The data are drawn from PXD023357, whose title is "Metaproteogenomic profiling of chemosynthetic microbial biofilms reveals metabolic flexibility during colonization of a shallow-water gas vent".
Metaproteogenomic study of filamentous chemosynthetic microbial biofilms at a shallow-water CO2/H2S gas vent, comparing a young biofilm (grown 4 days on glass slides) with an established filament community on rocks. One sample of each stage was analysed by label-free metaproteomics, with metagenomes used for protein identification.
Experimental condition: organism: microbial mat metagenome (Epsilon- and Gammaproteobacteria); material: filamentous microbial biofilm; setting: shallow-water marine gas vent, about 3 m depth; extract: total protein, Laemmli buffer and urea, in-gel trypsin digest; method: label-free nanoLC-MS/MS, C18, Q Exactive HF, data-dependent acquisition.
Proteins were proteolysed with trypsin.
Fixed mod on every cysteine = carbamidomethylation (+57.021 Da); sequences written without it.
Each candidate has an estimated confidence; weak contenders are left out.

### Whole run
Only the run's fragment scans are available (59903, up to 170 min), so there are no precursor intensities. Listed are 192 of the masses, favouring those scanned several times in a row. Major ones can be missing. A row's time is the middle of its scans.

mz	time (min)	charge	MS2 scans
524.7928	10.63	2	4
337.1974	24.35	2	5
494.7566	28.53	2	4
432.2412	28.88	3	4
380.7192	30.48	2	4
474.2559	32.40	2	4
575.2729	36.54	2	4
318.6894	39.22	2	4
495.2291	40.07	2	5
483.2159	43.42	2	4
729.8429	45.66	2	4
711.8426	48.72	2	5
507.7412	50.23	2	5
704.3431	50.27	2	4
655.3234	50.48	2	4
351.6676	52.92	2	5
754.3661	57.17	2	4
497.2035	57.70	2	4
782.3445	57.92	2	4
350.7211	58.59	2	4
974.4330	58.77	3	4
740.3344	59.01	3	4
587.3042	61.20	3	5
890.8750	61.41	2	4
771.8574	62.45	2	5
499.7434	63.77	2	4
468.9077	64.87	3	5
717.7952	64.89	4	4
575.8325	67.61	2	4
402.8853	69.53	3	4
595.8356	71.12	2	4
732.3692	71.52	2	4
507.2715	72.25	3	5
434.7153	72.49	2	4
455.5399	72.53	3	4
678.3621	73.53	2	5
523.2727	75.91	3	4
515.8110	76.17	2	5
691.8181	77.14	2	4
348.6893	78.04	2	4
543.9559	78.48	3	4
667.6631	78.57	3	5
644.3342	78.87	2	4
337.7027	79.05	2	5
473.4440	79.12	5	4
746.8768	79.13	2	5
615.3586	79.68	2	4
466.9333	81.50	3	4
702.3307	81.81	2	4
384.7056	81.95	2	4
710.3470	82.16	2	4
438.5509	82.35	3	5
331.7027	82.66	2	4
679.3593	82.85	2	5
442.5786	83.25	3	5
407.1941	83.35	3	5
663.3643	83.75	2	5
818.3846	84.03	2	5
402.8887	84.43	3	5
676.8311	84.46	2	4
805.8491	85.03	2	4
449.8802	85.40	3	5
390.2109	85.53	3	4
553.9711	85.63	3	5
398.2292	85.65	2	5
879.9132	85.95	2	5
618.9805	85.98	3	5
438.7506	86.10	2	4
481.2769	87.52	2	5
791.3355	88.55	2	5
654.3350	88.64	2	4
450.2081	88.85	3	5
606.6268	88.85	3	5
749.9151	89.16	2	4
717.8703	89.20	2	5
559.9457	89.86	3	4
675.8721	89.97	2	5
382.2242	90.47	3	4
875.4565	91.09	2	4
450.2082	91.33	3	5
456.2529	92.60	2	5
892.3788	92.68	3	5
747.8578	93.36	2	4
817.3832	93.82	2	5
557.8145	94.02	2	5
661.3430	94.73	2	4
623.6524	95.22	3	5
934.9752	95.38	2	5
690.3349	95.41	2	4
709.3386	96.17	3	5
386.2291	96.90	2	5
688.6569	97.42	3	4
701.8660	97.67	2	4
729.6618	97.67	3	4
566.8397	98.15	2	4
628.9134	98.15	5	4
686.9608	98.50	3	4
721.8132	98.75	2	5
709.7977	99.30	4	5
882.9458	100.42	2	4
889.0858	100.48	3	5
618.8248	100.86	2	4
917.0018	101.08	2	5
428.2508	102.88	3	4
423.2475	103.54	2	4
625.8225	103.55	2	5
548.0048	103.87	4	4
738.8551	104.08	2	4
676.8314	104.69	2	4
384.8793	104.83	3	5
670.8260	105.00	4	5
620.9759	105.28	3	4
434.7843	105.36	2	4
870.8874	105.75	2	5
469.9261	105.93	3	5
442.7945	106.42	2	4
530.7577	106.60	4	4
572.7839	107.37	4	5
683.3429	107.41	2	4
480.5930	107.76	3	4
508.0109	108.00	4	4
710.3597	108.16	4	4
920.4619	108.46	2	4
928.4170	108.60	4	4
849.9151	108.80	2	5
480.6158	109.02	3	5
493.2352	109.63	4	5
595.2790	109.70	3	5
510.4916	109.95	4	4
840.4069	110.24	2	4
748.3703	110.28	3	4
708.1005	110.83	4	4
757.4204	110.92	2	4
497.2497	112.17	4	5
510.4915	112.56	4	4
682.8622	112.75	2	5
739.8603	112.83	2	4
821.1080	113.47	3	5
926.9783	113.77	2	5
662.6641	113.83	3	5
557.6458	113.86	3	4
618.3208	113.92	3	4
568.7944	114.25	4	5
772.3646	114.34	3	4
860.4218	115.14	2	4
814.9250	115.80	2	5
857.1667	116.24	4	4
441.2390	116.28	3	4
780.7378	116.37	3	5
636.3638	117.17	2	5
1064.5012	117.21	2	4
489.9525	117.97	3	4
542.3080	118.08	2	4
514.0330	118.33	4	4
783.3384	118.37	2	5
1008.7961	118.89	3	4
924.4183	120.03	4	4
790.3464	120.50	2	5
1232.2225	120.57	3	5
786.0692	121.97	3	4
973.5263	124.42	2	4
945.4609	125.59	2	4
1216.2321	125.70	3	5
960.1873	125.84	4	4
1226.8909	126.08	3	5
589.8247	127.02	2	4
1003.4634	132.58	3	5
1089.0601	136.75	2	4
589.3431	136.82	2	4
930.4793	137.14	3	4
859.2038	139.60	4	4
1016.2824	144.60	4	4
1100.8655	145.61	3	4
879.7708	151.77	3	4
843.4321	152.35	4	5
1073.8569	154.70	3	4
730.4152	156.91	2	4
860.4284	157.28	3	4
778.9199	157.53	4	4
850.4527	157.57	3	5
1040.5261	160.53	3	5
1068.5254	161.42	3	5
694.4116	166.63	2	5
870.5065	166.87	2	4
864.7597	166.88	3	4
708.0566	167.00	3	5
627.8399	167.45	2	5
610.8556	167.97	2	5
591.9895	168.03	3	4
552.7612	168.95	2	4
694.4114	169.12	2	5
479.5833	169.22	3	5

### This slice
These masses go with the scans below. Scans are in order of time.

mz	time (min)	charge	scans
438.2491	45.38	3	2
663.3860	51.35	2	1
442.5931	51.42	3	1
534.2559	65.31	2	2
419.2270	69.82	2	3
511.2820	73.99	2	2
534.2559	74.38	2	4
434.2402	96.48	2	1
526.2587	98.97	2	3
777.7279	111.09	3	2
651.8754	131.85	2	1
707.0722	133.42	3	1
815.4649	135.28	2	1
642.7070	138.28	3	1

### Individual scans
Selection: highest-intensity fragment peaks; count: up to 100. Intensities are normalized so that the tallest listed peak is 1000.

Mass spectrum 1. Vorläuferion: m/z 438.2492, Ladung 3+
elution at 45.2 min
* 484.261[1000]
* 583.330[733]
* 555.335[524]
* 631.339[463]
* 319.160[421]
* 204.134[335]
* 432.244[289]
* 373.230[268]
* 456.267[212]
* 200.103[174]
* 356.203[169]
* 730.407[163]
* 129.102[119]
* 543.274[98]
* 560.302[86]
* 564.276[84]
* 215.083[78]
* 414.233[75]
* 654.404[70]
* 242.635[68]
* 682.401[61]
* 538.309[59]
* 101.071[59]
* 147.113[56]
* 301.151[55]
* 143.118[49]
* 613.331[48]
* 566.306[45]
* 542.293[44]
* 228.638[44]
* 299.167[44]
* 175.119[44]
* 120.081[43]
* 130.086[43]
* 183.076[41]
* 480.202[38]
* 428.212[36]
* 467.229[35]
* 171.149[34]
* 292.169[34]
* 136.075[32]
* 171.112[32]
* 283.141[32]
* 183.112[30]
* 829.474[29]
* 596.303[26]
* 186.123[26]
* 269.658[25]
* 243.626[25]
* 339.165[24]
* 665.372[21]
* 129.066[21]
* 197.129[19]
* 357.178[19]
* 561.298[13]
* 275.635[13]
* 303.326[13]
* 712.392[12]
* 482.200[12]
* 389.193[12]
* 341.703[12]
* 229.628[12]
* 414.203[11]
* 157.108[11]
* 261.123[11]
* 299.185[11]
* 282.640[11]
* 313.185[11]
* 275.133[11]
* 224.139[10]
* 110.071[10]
Peak annotations: 147.113 y1 +K; 204.134 y2 +G; 319.160 y3 +N[Deamidated]; 432.244 y4 +L; 560.302 y5 +Q; 631.339 y6 +A; 730.407 y7 +V; 829.474 y8 +V; 299.185 b3 +RAA; 356.203 b4 +G; 484.261 b5 +Q; 242.635 b5++; 583.330 b6 +V; 292.169 b6++; 682.401 b7 +V; 341.703 b7++; 129.102 y1-H2O; 130.086 y1-NH3; 186.123 y2-H2O; 301.151 y3-H2O; 414.233 y4-H2O; 543.274 y5-NH3; 566.306 b6-NH3; 665.372 b7-NH3; 456.267 a5; 555.335 a6; 654.404 a7; 129.066 internal AG; 143.118 internal VA-CO; 171.112 internal VA; 200.103 internal AQ; 313.185 internal AQL; 357.178 internal QLN[Deamidated]; 428.212 internal AQLN[Deamidated]; 101.071 immonium Q
Candidate: RAAGQVVAQLN[Deamidated]GK
Posterior probability: 50%
Alternatives: RAAGQVVAQIN[Deamidated]GK [50%]
Mass alone cannot separate the I and L versions.

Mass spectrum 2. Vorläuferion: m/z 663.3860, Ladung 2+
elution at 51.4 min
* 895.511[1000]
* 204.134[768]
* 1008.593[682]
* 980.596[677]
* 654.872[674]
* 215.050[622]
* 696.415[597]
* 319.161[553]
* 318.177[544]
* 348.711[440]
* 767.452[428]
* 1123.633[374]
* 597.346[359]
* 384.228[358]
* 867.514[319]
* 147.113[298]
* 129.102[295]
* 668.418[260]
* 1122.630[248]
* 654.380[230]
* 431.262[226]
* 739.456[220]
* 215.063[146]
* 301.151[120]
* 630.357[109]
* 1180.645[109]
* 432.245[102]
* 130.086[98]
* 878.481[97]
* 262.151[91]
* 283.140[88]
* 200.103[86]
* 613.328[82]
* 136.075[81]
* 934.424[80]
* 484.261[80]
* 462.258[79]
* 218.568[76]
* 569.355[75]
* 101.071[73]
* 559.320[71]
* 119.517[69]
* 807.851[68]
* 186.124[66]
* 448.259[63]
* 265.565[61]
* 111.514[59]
Peak annotations: 147.113 y1 +K; 204.134 y2 +G; 318.177 y3 +N; 431.262 y4 +L; 559.320 y5 +Q; 630.357 y6 +A; 597.346 b6; 696.415 b7 +V; 348.711 b7++; 767.452 b8 +A; 384.228 b8++; 895.511 b9 +Q; 448.259 b9++; 1008.593 b10 +L; 1122.630 b11 +N; 129.102 y1-H2O; 130.086 y1-NH3; 186.124 y2-H2O; 301.151 y3-NH3; 613.328 y6-NH3; 878.481 b9-NH3; 569.355 a6; 668.418 a7; 739.456 a8; 867.514 a9; 980.596 a10; 654.380 precursor-H2O++; 654.872 precursor-NH3++; 200.103 internal AQ; 101.071 immonium Q
Candidate: R[Methyl]AAGQVVAQLNGK
Posterior probability: 40%
Alternatives: R[Methyl]AAGQVVAQINGK [40%]
Mass alone cannot separate the I and L versions.

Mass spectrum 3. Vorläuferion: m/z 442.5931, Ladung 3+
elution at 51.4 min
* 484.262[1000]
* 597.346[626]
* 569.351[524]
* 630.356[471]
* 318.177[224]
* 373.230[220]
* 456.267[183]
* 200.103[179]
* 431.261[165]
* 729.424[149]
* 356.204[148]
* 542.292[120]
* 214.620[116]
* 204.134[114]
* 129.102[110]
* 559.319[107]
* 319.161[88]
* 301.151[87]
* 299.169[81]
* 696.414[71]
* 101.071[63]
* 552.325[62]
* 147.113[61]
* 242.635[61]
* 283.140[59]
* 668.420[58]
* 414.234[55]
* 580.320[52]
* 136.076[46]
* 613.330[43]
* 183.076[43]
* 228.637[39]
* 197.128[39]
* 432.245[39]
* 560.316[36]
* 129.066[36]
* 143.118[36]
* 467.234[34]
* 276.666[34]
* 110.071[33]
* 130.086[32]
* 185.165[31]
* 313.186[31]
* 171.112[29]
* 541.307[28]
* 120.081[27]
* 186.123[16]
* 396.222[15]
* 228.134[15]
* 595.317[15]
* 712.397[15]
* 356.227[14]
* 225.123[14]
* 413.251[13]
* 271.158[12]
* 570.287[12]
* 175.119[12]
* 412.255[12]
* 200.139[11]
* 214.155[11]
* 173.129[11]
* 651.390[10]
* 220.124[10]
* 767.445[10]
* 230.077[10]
Peak annotations: no assignments
Candidate: unassigned

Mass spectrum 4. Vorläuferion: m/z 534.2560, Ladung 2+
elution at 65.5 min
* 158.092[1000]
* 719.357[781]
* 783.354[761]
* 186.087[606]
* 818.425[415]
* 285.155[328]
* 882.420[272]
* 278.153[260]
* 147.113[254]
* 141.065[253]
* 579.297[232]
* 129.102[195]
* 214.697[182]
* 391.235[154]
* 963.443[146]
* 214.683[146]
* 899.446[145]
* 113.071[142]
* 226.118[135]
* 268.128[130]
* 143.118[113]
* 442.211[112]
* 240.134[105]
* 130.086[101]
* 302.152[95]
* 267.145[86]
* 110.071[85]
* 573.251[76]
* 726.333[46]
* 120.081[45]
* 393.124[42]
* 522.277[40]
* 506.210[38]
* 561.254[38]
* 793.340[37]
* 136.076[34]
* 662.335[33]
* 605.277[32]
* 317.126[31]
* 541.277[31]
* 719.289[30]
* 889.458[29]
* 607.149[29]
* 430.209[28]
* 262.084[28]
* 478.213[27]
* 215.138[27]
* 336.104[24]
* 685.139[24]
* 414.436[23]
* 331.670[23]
Peak annotations: 147.113 y1 +K; 278.153 y2 +M; 391.235 y3 +L; 522.277 y4 +M; 579.297 y5 +G; 726.333 y6 +M[Oxidation]; 783.354 y7 +G; 882.420 y8 +V; 186.087 b2 +NA; 285.155 b3 +V; 129.102 y1-H2O; 130.086 y1-NH3; 662.335 y6-CH4SO; 719.357 y7-CH4SO; 818.425 y8-CH4SO; 889.458 y9-CH4SO; 267.145 b3-H2O; 268.128 b3-NH3; 158.092 a2; 262.084 internal GM[Oxidation]G; 302.152 internal GML; 336.104 internal M[Oxidation]GM; 393.124 internal GM[Oxidation]GM
Candidate: NAVGM[Oxidation]GMLMK
Posterior probability: 99%

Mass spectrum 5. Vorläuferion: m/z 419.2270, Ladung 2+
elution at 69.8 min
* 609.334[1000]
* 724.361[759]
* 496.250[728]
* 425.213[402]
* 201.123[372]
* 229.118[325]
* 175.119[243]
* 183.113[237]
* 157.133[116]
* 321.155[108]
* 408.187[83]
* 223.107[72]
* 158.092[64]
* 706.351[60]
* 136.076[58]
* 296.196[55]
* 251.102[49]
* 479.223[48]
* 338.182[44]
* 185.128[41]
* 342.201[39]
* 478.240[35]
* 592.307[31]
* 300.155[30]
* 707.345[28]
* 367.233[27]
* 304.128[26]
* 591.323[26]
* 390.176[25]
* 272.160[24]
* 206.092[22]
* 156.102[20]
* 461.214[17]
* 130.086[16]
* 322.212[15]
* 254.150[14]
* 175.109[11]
Peak annotations: 175.119 y1 +R; 338.182 y2 +Y; 425.213 y3 +S; 496.250 y4 +A; 609.334 y5 +L; 724.361 y6 +D; 229.118 b2 +LD; 342.201 b3 +L; 158.092 y1-NH3; 321.155 y2-NH3; 408.187 y3-NH3; 478.240 y4-H2O; 479.223 y4-NH3; 591.323 y5-H2O; 592.307 y5-NH3; 706.351 y6-H2O; 201.123 a2; 157.133 internal LA-CO; 185.128 internal LA; 223.107 internal SY-CO; 251.102 internal SY; 254.150 internal LAS-H2O; 272.160 internal LAS; 300.155 internal DLA; 136.076 immonium Y
Candidate: LDLASYR
Posterior probability: 95%

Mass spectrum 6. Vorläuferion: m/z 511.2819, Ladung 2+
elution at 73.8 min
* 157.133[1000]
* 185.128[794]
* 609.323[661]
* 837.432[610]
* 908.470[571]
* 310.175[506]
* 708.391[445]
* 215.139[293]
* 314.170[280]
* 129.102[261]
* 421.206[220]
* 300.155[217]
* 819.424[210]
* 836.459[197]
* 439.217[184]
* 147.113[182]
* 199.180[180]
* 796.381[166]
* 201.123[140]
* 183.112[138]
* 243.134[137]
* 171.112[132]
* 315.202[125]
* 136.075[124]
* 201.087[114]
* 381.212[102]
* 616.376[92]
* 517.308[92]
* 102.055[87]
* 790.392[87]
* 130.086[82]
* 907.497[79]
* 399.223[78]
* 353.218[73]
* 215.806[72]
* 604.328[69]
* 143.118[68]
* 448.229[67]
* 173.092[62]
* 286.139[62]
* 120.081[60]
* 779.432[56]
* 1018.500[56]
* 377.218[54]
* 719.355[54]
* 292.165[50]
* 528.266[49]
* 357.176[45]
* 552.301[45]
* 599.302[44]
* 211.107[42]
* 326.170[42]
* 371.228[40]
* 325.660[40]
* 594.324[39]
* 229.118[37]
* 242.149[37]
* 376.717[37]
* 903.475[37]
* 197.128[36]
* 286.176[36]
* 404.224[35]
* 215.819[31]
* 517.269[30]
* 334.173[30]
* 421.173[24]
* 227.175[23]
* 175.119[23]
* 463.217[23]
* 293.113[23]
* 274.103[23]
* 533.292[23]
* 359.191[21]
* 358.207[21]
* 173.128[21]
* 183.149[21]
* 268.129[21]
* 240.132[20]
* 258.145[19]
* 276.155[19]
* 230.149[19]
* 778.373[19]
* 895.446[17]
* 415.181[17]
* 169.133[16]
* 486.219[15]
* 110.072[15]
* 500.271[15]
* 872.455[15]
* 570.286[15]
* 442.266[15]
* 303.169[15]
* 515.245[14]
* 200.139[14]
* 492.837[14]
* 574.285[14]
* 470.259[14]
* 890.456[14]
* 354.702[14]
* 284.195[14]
Peak annotations: 147.113 y1 +K; 310.175 y2 +Y; 439.217 y3 +E; 552.301 y4 +L; 609.323 y5 +G; 708.391 y6 +V; 354.702 y6++; 837.432 y7 +E; 908.470 y8 +A; 185.128 b2 +LA; 314.170 b3 +E; 470.259 b5 +VG; 129.102 y1-H2O; 130.086 y1-NH3; 292.165 y2-H2O; 421.206 y3-H2O; 819.424 y7-H2O; 890.456 y8-H2O; 157.133 a2; 286.176 a3; 442.266 a5; 143.118 internal GL-CO; 171.112 internal GL; 173.092 internal AE-CO; 201.087 internal AE; 201.123 internal EV-CO; 211.107 internal EV-H2O; 215.139 internal LE-CO; 229.118 internal EV; 243.134 internal LE; 268.129 internal EVG-H2O; 286.139 internal EVG; 293.113 internal EY; 300.155 internal AEV; 357.176 internal AEVG; 399.223 internal EVGL; 463.217 internal GLEY; 102.055 immonium E; 136.075 immonium Y
Candidate: LAEVGLEYK
Posterior probability: 99%

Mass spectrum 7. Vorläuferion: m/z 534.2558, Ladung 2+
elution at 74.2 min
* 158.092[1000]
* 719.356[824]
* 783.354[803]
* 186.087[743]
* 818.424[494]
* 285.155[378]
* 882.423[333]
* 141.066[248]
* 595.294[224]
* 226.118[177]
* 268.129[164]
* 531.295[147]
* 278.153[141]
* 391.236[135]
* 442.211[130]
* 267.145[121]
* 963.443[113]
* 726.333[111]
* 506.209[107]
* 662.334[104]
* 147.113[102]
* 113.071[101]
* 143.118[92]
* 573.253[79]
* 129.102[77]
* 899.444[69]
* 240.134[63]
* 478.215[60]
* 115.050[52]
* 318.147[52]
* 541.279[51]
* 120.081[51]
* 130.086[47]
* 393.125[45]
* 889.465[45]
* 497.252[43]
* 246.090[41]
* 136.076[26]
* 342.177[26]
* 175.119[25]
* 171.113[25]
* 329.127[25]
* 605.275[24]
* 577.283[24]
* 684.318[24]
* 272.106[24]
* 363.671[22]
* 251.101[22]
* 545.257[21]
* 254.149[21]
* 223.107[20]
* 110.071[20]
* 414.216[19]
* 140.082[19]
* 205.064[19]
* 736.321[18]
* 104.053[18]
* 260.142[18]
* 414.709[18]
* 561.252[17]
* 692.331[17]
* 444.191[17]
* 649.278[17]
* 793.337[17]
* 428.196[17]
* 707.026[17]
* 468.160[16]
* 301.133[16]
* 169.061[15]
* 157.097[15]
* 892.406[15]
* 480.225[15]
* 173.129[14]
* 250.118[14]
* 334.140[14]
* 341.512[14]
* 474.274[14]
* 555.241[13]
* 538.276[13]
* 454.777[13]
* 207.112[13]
The same precursor as scan 4, but 9 min later. A modification may sit on another residue here, which would move the fragments between the two sites. Recurring here: that scan's b2, b3, y1, y2, y3, y6, y7 and y8.
Peak annotations: 147.113 y1 +K; 278.153 y2 +M; 391.236 y3 +L; 538.276 y4 +M[Oxidation]; 595.294 y5 +G; 726.333 y6 +M; 363.671 y6++; 783.354 y7 +G; 882.423 y8 +V; 186.087 b2 +NA; 285.155 b3 +V; 342.177 b4 +G; 129.102 y1-H2O; 130.086 y1-NH3; 260.142 y2-H2O; 474.274 y4-CH4SO; 531.295 y5-CH4SO; 662.334 y6-CH4SO; 719.356 y7-CH4SO; 818.424 y8-CH4SO; 889.465 y9-CH4SO; 169.061 b2-NH3; 267.145 b3-H2O; 268.129 b3-NH3; 158.092 a2; 143.118 internal AV-CO; 157.097 internal VG; 171.113 internal AV; 205.064 internal GM[Oxidation]; 246.090 internal GMG; 318.147 internal GM[Oxidation]L; 393.125 internal GMGM[Oxidation]; 104.053 immonium M
Candidate: NAVGMGM[Oxidation]LMK
Posterior probability: 99%

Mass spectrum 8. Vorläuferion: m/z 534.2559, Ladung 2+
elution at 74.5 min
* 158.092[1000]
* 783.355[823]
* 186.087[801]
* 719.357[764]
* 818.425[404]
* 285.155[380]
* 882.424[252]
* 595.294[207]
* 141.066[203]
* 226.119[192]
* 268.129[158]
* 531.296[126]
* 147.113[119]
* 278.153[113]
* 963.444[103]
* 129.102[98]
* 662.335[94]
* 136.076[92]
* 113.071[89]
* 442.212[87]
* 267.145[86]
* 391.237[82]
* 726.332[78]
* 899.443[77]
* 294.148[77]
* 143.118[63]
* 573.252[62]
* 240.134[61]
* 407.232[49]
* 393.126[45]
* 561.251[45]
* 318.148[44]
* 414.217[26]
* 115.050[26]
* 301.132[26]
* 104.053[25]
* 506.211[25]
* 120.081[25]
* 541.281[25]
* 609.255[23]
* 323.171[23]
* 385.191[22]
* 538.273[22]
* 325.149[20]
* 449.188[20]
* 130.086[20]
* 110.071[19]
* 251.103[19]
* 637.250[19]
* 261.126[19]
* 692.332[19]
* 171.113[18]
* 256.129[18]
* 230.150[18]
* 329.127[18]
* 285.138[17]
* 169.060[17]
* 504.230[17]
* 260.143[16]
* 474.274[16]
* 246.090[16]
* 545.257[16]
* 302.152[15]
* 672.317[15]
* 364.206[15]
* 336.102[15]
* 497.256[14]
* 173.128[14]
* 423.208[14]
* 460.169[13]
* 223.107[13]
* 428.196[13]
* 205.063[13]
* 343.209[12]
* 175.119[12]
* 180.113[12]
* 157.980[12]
The same precursor as scan 4, but 9 min later. A modification may sit on another residue here, which would move the fragments between the two sites. The peaks in common include that scan's b2, b3, y1, y2, y3, y6, y7 and y8.
Peak annotations: 147.113 y1 +K; 278.153 y2 +M; 391.237 y3 +L; 538.273 y4 +M[Oxidation]; 595.294 y5 +G; 726.332 y6 +M; 783.355 y7 +G; 882.424 y8 +V; 186.087 b2 +NA; 285.155 b3 +V; 129.102 y1-H2O; 130.086 y1-NH3; 260.143 y2-H2O; 261.126 y2-NH3; 474.274 y4-CH4SO; 531.296 y5-CH4SO; 662.335 y6-CH4SO; 719.357 y7-CH4SO; 818.425 y8-CH4SO; 169.060 b2-NH3; 267.145 b3-H2O; 268.129 b3-NH3; 325.149 b4-NH3; 158.092 a2; 143.118 internal AV-CO; 171.113 internal AV; 205.063 internal GM[Oxidation]; 246.090 internal GMG; 318.148 internal GM[Oxidation]L; 336.102 internal MGM[Oxidation]; 393.126 internal GMGM[Oxidation]; 449.188 internal MGM[Oxidation]L; 104.053 immonium M
Candidate: NAVGMGM[Oxidation]LMK
Posterior probability: 95%

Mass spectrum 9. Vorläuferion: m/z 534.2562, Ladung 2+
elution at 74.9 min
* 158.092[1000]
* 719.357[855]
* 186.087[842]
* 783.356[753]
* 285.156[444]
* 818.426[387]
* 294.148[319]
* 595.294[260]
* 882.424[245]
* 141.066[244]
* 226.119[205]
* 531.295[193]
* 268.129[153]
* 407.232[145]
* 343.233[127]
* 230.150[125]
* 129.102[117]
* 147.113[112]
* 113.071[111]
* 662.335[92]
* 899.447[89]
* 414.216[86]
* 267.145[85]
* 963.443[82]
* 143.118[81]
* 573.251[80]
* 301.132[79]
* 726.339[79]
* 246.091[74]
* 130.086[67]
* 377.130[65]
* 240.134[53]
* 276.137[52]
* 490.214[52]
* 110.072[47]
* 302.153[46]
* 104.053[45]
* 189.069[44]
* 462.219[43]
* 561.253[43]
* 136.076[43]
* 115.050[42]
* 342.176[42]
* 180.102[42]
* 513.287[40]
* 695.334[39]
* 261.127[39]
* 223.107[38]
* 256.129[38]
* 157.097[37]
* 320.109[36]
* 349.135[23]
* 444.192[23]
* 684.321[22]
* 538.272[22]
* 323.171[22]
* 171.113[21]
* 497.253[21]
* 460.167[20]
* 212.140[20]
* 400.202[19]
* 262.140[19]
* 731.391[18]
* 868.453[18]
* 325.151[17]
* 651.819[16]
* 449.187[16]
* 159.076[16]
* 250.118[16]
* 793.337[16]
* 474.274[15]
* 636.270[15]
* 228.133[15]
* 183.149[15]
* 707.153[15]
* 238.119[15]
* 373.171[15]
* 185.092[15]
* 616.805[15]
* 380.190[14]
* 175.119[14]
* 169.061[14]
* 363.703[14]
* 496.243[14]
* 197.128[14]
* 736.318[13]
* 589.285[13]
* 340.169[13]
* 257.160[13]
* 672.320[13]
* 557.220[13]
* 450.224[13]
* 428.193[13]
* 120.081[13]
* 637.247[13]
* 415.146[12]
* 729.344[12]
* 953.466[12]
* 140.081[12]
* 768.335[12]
The same precursor as scan 4, but 9 min later. A modification may sit on another residue here, which would move the fragments between the two sites. Shared peaks include scan 4's b2, b3, y1, y6, y7 and y8.
Peak annotations: 147.113 y1 +K; 294.148 y2 +M[Oxidation]; 407.232 y3 +L; 538.272 y4 +M; 595.294 y5 +G; 726.339 y6 +M; 783.356 y7 +G; 882.424 y8 +V; 953.466 y9 +A; 186.087 b2 +NA; 285.156 b3 +V; 342.176 b4 +G; 129.102 y1-H2O; 130.086 y1-NH3; 230.150 y2-CH4SO; 276.137 y2-H2O; 343.233 y3-CH4SO; 474.274 y4-CH4SO; 531.295 y5-CH4SO; 662.335 y6-CH4SO; 719.357 y7-CH4SO; 818.426 y8-CH4SO; 169.061 b2-NH3; 267.145 b3-H2O; 268.129 b3-NH3; 325.151 b4-NH3; 158.092 a2; 257.160 a3; 143.118 internal AV-CO; 157.097 internal VG; 171.113 internal AV; 189.069 internal GM; 228.133 internal AVG; 246.091 internal GMG; 261.127 internal LM[Oxidation]; 302.153 internal GML; 320.109 internal MGM; 377.130 internal GMGM; 449.187 internal GMLM[Oxidation]; 104.053 immonium M
Candidate: NAVGMGMLM[Oxidation]K
Posterior probability: 99%

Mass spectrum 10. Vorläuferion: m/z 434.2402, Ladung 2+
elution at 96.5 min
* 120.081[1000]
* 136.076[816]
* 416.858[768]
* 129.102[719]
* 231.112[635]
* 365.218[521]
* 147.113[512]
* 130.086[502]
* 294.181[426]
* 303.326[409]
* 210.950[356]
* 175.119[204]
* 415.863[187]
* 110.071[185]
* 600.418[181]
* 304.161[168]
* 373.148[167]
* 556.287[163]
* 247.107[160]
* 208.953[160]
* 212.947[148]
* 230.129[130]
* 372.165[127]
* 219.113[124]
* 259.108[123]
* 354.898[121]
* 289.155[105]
Peak annotations: no assignments
Candidate: not identified

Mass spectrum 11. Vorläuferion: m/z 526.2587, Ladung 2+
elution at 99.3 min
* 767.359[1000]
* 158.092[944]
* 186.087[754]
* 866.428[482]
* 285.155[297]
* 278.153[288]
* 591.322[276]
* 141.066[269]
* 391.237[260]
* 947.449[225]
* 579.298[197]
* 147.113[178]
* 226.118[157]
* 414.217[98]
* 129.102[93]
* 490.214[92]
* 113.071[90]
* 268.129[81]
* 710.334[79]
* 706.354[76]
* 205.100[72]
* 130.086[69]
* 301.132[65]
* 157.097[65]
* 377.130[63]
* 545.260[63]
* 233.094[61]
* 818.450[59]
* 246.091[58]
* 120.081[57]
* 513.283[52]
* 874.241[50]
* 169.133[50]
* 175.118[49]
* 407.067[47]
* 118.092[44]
Compared with scan 7, this peptide measures about 15.99 Da lighter. Shared peaks include that scan's b2, b3, y1, y2 and y3. Moved by the same mass: scan 7's y5 to 579.298, y6 to 710.334, y7 to 767.359, y8 to 866.428.
Peak annotations: 147.113 y1 +K; 278.153 y2 +M; 391.237 y3 +L; 579.298 y5 +GM; 710.334 y6 +M; 767.359 y7 +G; 866.428 y8 +V; 186.087 b2 +NA; 285.155 b3 +V; 129.102 y1-H2O; 130.086 y1-NH3; 268.129 b3-NH3; 158.092 a2; 157.097 internal VG; 246.091 internal GMG; 377.130 internal GMGM
Candidate: NAVGMGMLMK
Posterior probability: 99%

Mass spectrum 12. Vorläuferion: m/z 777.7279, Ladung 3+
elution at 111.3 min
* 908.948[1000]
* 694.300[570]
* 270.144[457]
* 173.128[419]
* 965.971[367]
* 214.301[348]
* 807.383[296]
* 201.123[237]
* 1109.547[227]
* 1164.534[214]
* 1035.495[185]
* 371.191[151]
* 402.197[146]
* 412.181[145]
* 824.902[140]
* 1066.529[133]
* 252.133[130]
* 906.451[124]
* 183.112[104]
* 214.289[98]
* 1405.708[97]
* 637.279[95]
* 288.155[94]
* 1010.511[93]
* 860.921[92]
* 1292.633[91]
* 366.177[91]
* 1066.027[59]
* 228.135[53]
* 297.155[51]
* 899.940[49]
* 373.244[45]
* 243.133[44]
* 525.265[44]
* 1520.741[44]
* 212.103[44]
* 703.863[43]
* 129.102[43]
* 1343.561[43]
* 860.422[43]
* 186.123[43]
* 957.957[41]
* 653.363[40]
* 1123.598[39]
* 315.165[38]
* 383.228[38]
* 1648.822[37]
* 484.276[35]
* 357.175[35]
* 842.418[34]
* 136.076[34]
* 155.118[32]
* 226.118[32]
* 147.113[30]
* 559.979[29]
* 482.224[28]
Peak annotations: 147.113 y1 +K; 637.279 y5; 694.300 y6 +G; 807.383 y7 +I; 906.451 y8 +V; 1035.495 y9 +E; 1164.534 y10 +E; 1292.633 y11 +K; 1405.708 y12 +L; 1520.741 y13 +D; 824.902 y15++ +GA; 860.422 y16++ +A; 908.948 y17++ +P; 965.971 y18++ +N; 1066.027 y20++ +SI; 1109.547 y21++ +S; 201.123 b2 +IS; 288.155 b3 +S; 129.102 y1-H2O; 899.940 y17-H2O++; 183.112 b2-H2O; 270.144 b3-H2O; 383.228 b4-H2O; 173.128 a2; 212.103 internal NP; 226.118 internal PAG; 228.135 internal IN; 297.155 internal PAGA; 315.165 internal SIN; 357.175 internal GADL; 402.197 internal SSIN; 412.181 internal PAGAD; 525.265 internal PAGADL; 1066.529 y20++ isotope
Candidate: ISSINPAGADLKEEVIGGCCIK
Posterior probability: 99%

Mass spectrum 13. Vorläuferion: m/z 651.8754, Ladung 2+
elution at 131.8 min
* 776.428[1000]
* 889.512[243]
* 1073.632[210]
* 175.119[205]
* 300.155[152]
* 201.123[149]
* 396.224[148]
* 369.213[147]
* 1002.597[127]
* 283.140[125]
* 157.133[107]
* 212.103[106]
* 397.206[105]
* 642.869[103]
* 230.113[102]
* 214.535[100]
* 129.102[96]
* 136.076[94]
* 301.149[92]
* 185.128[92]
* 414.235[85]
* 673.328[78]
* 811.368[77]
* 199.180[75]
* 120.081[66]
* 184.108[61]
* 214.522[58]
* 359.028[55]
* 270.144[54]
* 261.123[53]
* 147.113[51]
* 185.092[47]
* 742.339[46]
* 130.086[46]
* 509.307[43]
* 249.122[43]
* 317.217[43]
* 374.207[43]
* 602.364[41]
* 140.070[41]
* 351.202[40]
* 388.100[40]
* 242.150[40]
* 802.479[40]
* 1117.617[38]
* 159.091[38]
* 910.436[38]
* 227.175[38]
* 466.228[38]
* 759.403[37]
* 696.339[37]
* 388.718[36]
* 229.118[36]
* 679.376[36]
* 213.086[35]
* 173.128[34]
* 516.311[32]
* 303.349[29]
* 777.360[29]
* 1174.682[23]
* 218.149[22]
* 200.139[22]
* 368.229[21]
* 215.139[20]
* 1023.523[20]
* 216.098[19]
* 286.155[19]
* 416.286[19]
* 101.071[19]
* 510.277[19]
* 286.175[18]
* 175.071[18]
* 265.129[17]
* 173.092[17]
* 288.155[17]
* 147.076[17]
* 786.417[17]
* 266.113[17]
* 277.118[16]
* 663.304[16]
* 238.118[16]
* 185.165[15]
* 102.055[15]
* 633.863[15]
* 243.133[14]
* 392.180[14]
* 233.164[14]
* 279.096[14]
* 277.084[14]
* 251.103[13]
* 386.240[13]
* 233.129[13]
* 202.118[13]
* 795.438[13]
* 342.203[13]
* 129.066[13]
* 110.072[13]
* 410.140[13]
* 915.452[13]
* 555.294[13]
Peak annotations: no assignments
Candidate: unidentified

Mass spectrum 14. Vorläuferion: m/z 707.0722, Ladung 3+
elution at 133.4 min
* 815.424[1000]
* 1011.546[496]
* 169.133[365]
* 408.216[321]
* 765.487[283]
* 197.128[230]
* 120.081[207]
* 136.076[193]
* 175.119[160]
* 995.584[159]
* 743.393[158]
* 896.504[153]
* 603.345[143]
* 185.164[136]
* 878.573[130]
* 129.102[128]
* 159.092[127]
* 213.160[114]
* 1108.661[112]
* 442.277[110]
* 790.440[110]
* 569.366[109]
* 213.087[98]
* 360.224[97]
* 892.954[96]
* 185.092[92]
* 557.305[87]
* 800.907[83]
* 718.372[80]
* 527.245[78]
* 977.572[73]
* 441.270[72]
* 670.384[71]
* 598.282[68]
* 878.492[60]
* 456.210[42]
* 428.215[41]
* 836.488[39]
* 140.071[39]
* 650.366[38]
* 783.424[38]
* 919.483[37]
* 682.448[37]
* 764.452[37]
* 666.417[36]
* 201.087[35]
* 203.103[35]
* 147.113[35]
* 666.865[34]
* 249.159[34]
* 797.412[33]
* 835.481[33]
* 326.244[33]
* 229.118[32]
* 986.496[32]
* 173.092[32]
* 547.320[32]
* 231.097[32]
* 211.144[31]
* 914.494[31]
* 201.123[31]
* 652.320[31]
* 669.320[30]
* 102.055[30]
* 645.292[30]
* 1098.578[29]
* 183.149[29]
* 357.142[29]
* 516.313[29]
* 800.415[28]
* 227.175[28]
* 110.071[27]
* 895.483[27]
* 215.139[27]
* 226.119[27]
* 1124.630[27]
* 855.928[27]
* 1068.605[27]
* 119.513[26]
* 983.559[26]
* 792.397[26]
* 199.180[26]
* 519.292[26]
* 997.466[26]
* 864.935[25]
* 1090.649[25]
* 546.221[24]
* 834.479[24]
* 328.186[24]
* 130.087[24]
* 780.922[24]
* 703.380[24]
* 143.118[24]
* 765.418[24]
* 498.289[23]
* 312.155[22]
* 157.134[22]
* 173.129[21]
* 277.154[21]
Peak annotations: no assignments
Candidate: none found

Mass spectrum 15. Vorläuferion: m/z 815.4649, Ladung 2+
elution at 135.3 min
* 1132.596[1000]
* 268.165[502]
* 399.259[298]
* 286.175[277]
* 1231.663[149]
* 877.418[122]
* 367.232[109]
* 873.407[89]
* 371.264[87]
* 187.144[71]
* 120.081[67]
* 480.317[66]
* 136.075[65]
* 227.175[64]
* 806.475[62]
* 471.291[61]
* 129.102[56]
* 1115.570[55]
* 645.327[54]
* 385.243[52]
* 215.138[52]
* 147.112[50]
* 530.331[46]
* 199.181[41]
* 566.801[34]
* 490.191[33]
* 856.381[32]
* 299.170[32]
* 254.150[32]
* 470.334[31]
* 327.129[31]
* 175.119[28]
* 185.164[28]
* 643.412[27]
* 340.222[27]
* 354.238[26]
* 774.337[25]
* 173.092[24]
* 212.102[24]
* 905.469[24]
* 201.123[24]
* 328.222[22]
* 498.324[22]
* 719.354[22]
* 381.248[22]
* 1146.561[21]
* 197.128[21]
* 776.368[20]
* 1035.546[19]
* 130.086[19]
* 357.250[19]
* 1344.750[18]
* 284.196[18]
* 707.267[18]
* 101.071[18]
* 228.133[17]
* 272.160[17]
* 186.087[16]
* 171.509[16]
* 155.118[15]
Peak annotations: 147.112 y1 +K; 530.331 y5; 643.412 y6 +L; 806.475 y7 +Y; 1035.546 y9 +ND; 1132.596 y10 +P; 566.801 y10++; 1231.663 y11 +V; 1344.750 y12 +L; 173.092 b2 +AT; 286.175 b3 +I; 399.259 b4 +L; 498.324 b5 +V; 129.102 y1-H2O; 130.086 y1-NH3; 1115.570 y10-NH3; 268.165 b3-H2O; 381.248 b4-H2O; 480.317 b5-H2O; 371.264 a4; 470.334 a5; 187.144 internal TI-CO; 197.128 internal VP; 199.181 internal IL-CO; 212.102 internal PN; 215.138 internal TI; 227.175 internal IL; 327.129 internal PND; 328.222 internal TIL; 490.191 internal PNDY; 136.075 immonium Y
Candidate: ATILVPNDYLGNVIK
Posterior probability: 99%

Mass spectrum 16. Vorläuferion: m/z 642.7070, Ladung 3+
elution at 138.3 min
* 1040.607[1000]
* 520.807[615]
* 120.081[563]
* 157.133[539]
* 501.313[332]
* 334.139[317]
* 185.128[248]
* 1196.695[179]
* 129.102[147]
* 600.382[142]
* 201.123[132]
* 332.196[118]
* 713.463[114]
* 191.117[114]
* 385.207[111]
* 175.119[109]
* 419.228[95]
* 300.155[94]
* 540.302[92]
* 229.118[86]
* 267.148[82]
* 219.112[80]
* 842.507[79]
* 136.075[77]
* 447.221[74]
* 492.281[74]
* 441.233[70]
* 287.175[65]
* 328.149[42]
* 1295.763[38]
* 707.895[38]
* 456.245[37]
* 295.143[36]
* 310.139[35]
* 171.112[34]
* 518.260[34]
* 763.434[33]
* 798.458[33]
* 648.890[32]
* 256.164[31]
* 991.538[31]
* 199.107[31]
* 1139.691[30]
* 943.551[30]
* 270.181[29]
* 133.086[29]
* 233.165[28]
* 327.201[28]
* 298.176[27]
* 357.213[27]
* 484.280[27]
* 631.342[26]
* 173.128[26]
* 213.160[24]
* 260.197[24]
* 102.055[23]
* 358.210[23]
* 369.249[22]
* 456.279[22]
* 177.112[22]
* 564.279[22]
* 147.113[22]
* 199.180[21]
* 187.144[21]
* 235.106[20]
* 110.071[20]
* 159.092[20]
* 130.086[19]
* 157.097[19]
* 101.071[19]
Peak annotations: 175.119 y1 +R; 501.313 y4 +PTK; 600.382 y5 +V; 713.463 y6 +L; 842.507 y7 +E; 943.551 y8 +T; 1040.607 y9 +P; 520.807 y9++; 1196.695 y11 +GV; 1295.763 y12 +V; 185.128 b2 +AI; 332.196 b3 +F; 518.260 b5 +AD; 631.342 b6 +I; 157.133 a2; 129.102 internal VG-CO; 157.097 internal VG; 171.112 internal PT-CO; 191.117 internal FA-CO; 199.107 internal PT; 201.123 internal DI-CO; 213.160 internal IV; 219.112 internal FA; 229.118 internal DI; 256.164 internal VGV; 270.181 internal IVG; 298.176 internal VPT; 300.155 internal ADI; 310.139 internal PTE-H2O; 327.201 internal PTK; 328.149 internal PTE; 334.139 internal FAD; 369.249 internal IVGV; 385.207 internal DIVG; 441.233 internal PTEL; 447.221 internal IFAD; 540.302 internal PTELV; 102.055 immonium E; 120.081 immonium F
Candidate: AIFADIVGVPTELVPTKR
Posterior probability: 99%

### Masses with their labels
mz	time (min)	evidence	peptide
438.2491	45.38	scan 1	RAAGQVVAQLN[Deamidated]GK (I or L uncertain)
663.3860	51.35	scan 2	R[Methyl]AAGQVVAQLNGK (only a guess)
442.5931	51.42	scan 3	unlabelled
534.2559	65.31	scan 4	NAVGM[Oxidation]GMLMK
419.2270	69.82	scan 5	LDLASYR
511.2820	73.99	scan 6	LAEVGLEYK
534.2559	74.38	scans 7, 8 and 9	NAVGMGMLM[Oxidation]K
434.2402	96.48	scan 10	unlabelled
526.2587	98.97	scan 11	NAVGMGMLMK
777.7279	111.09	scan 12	ISSINPAGADLKEEVIGGCCIK
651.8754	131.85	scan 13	unlabelled
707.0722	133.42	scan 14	unlabelled
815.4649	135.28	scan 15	ATILVPNDYLGNVIK
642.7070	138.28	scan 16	AIFADIVGVPTELVPTKR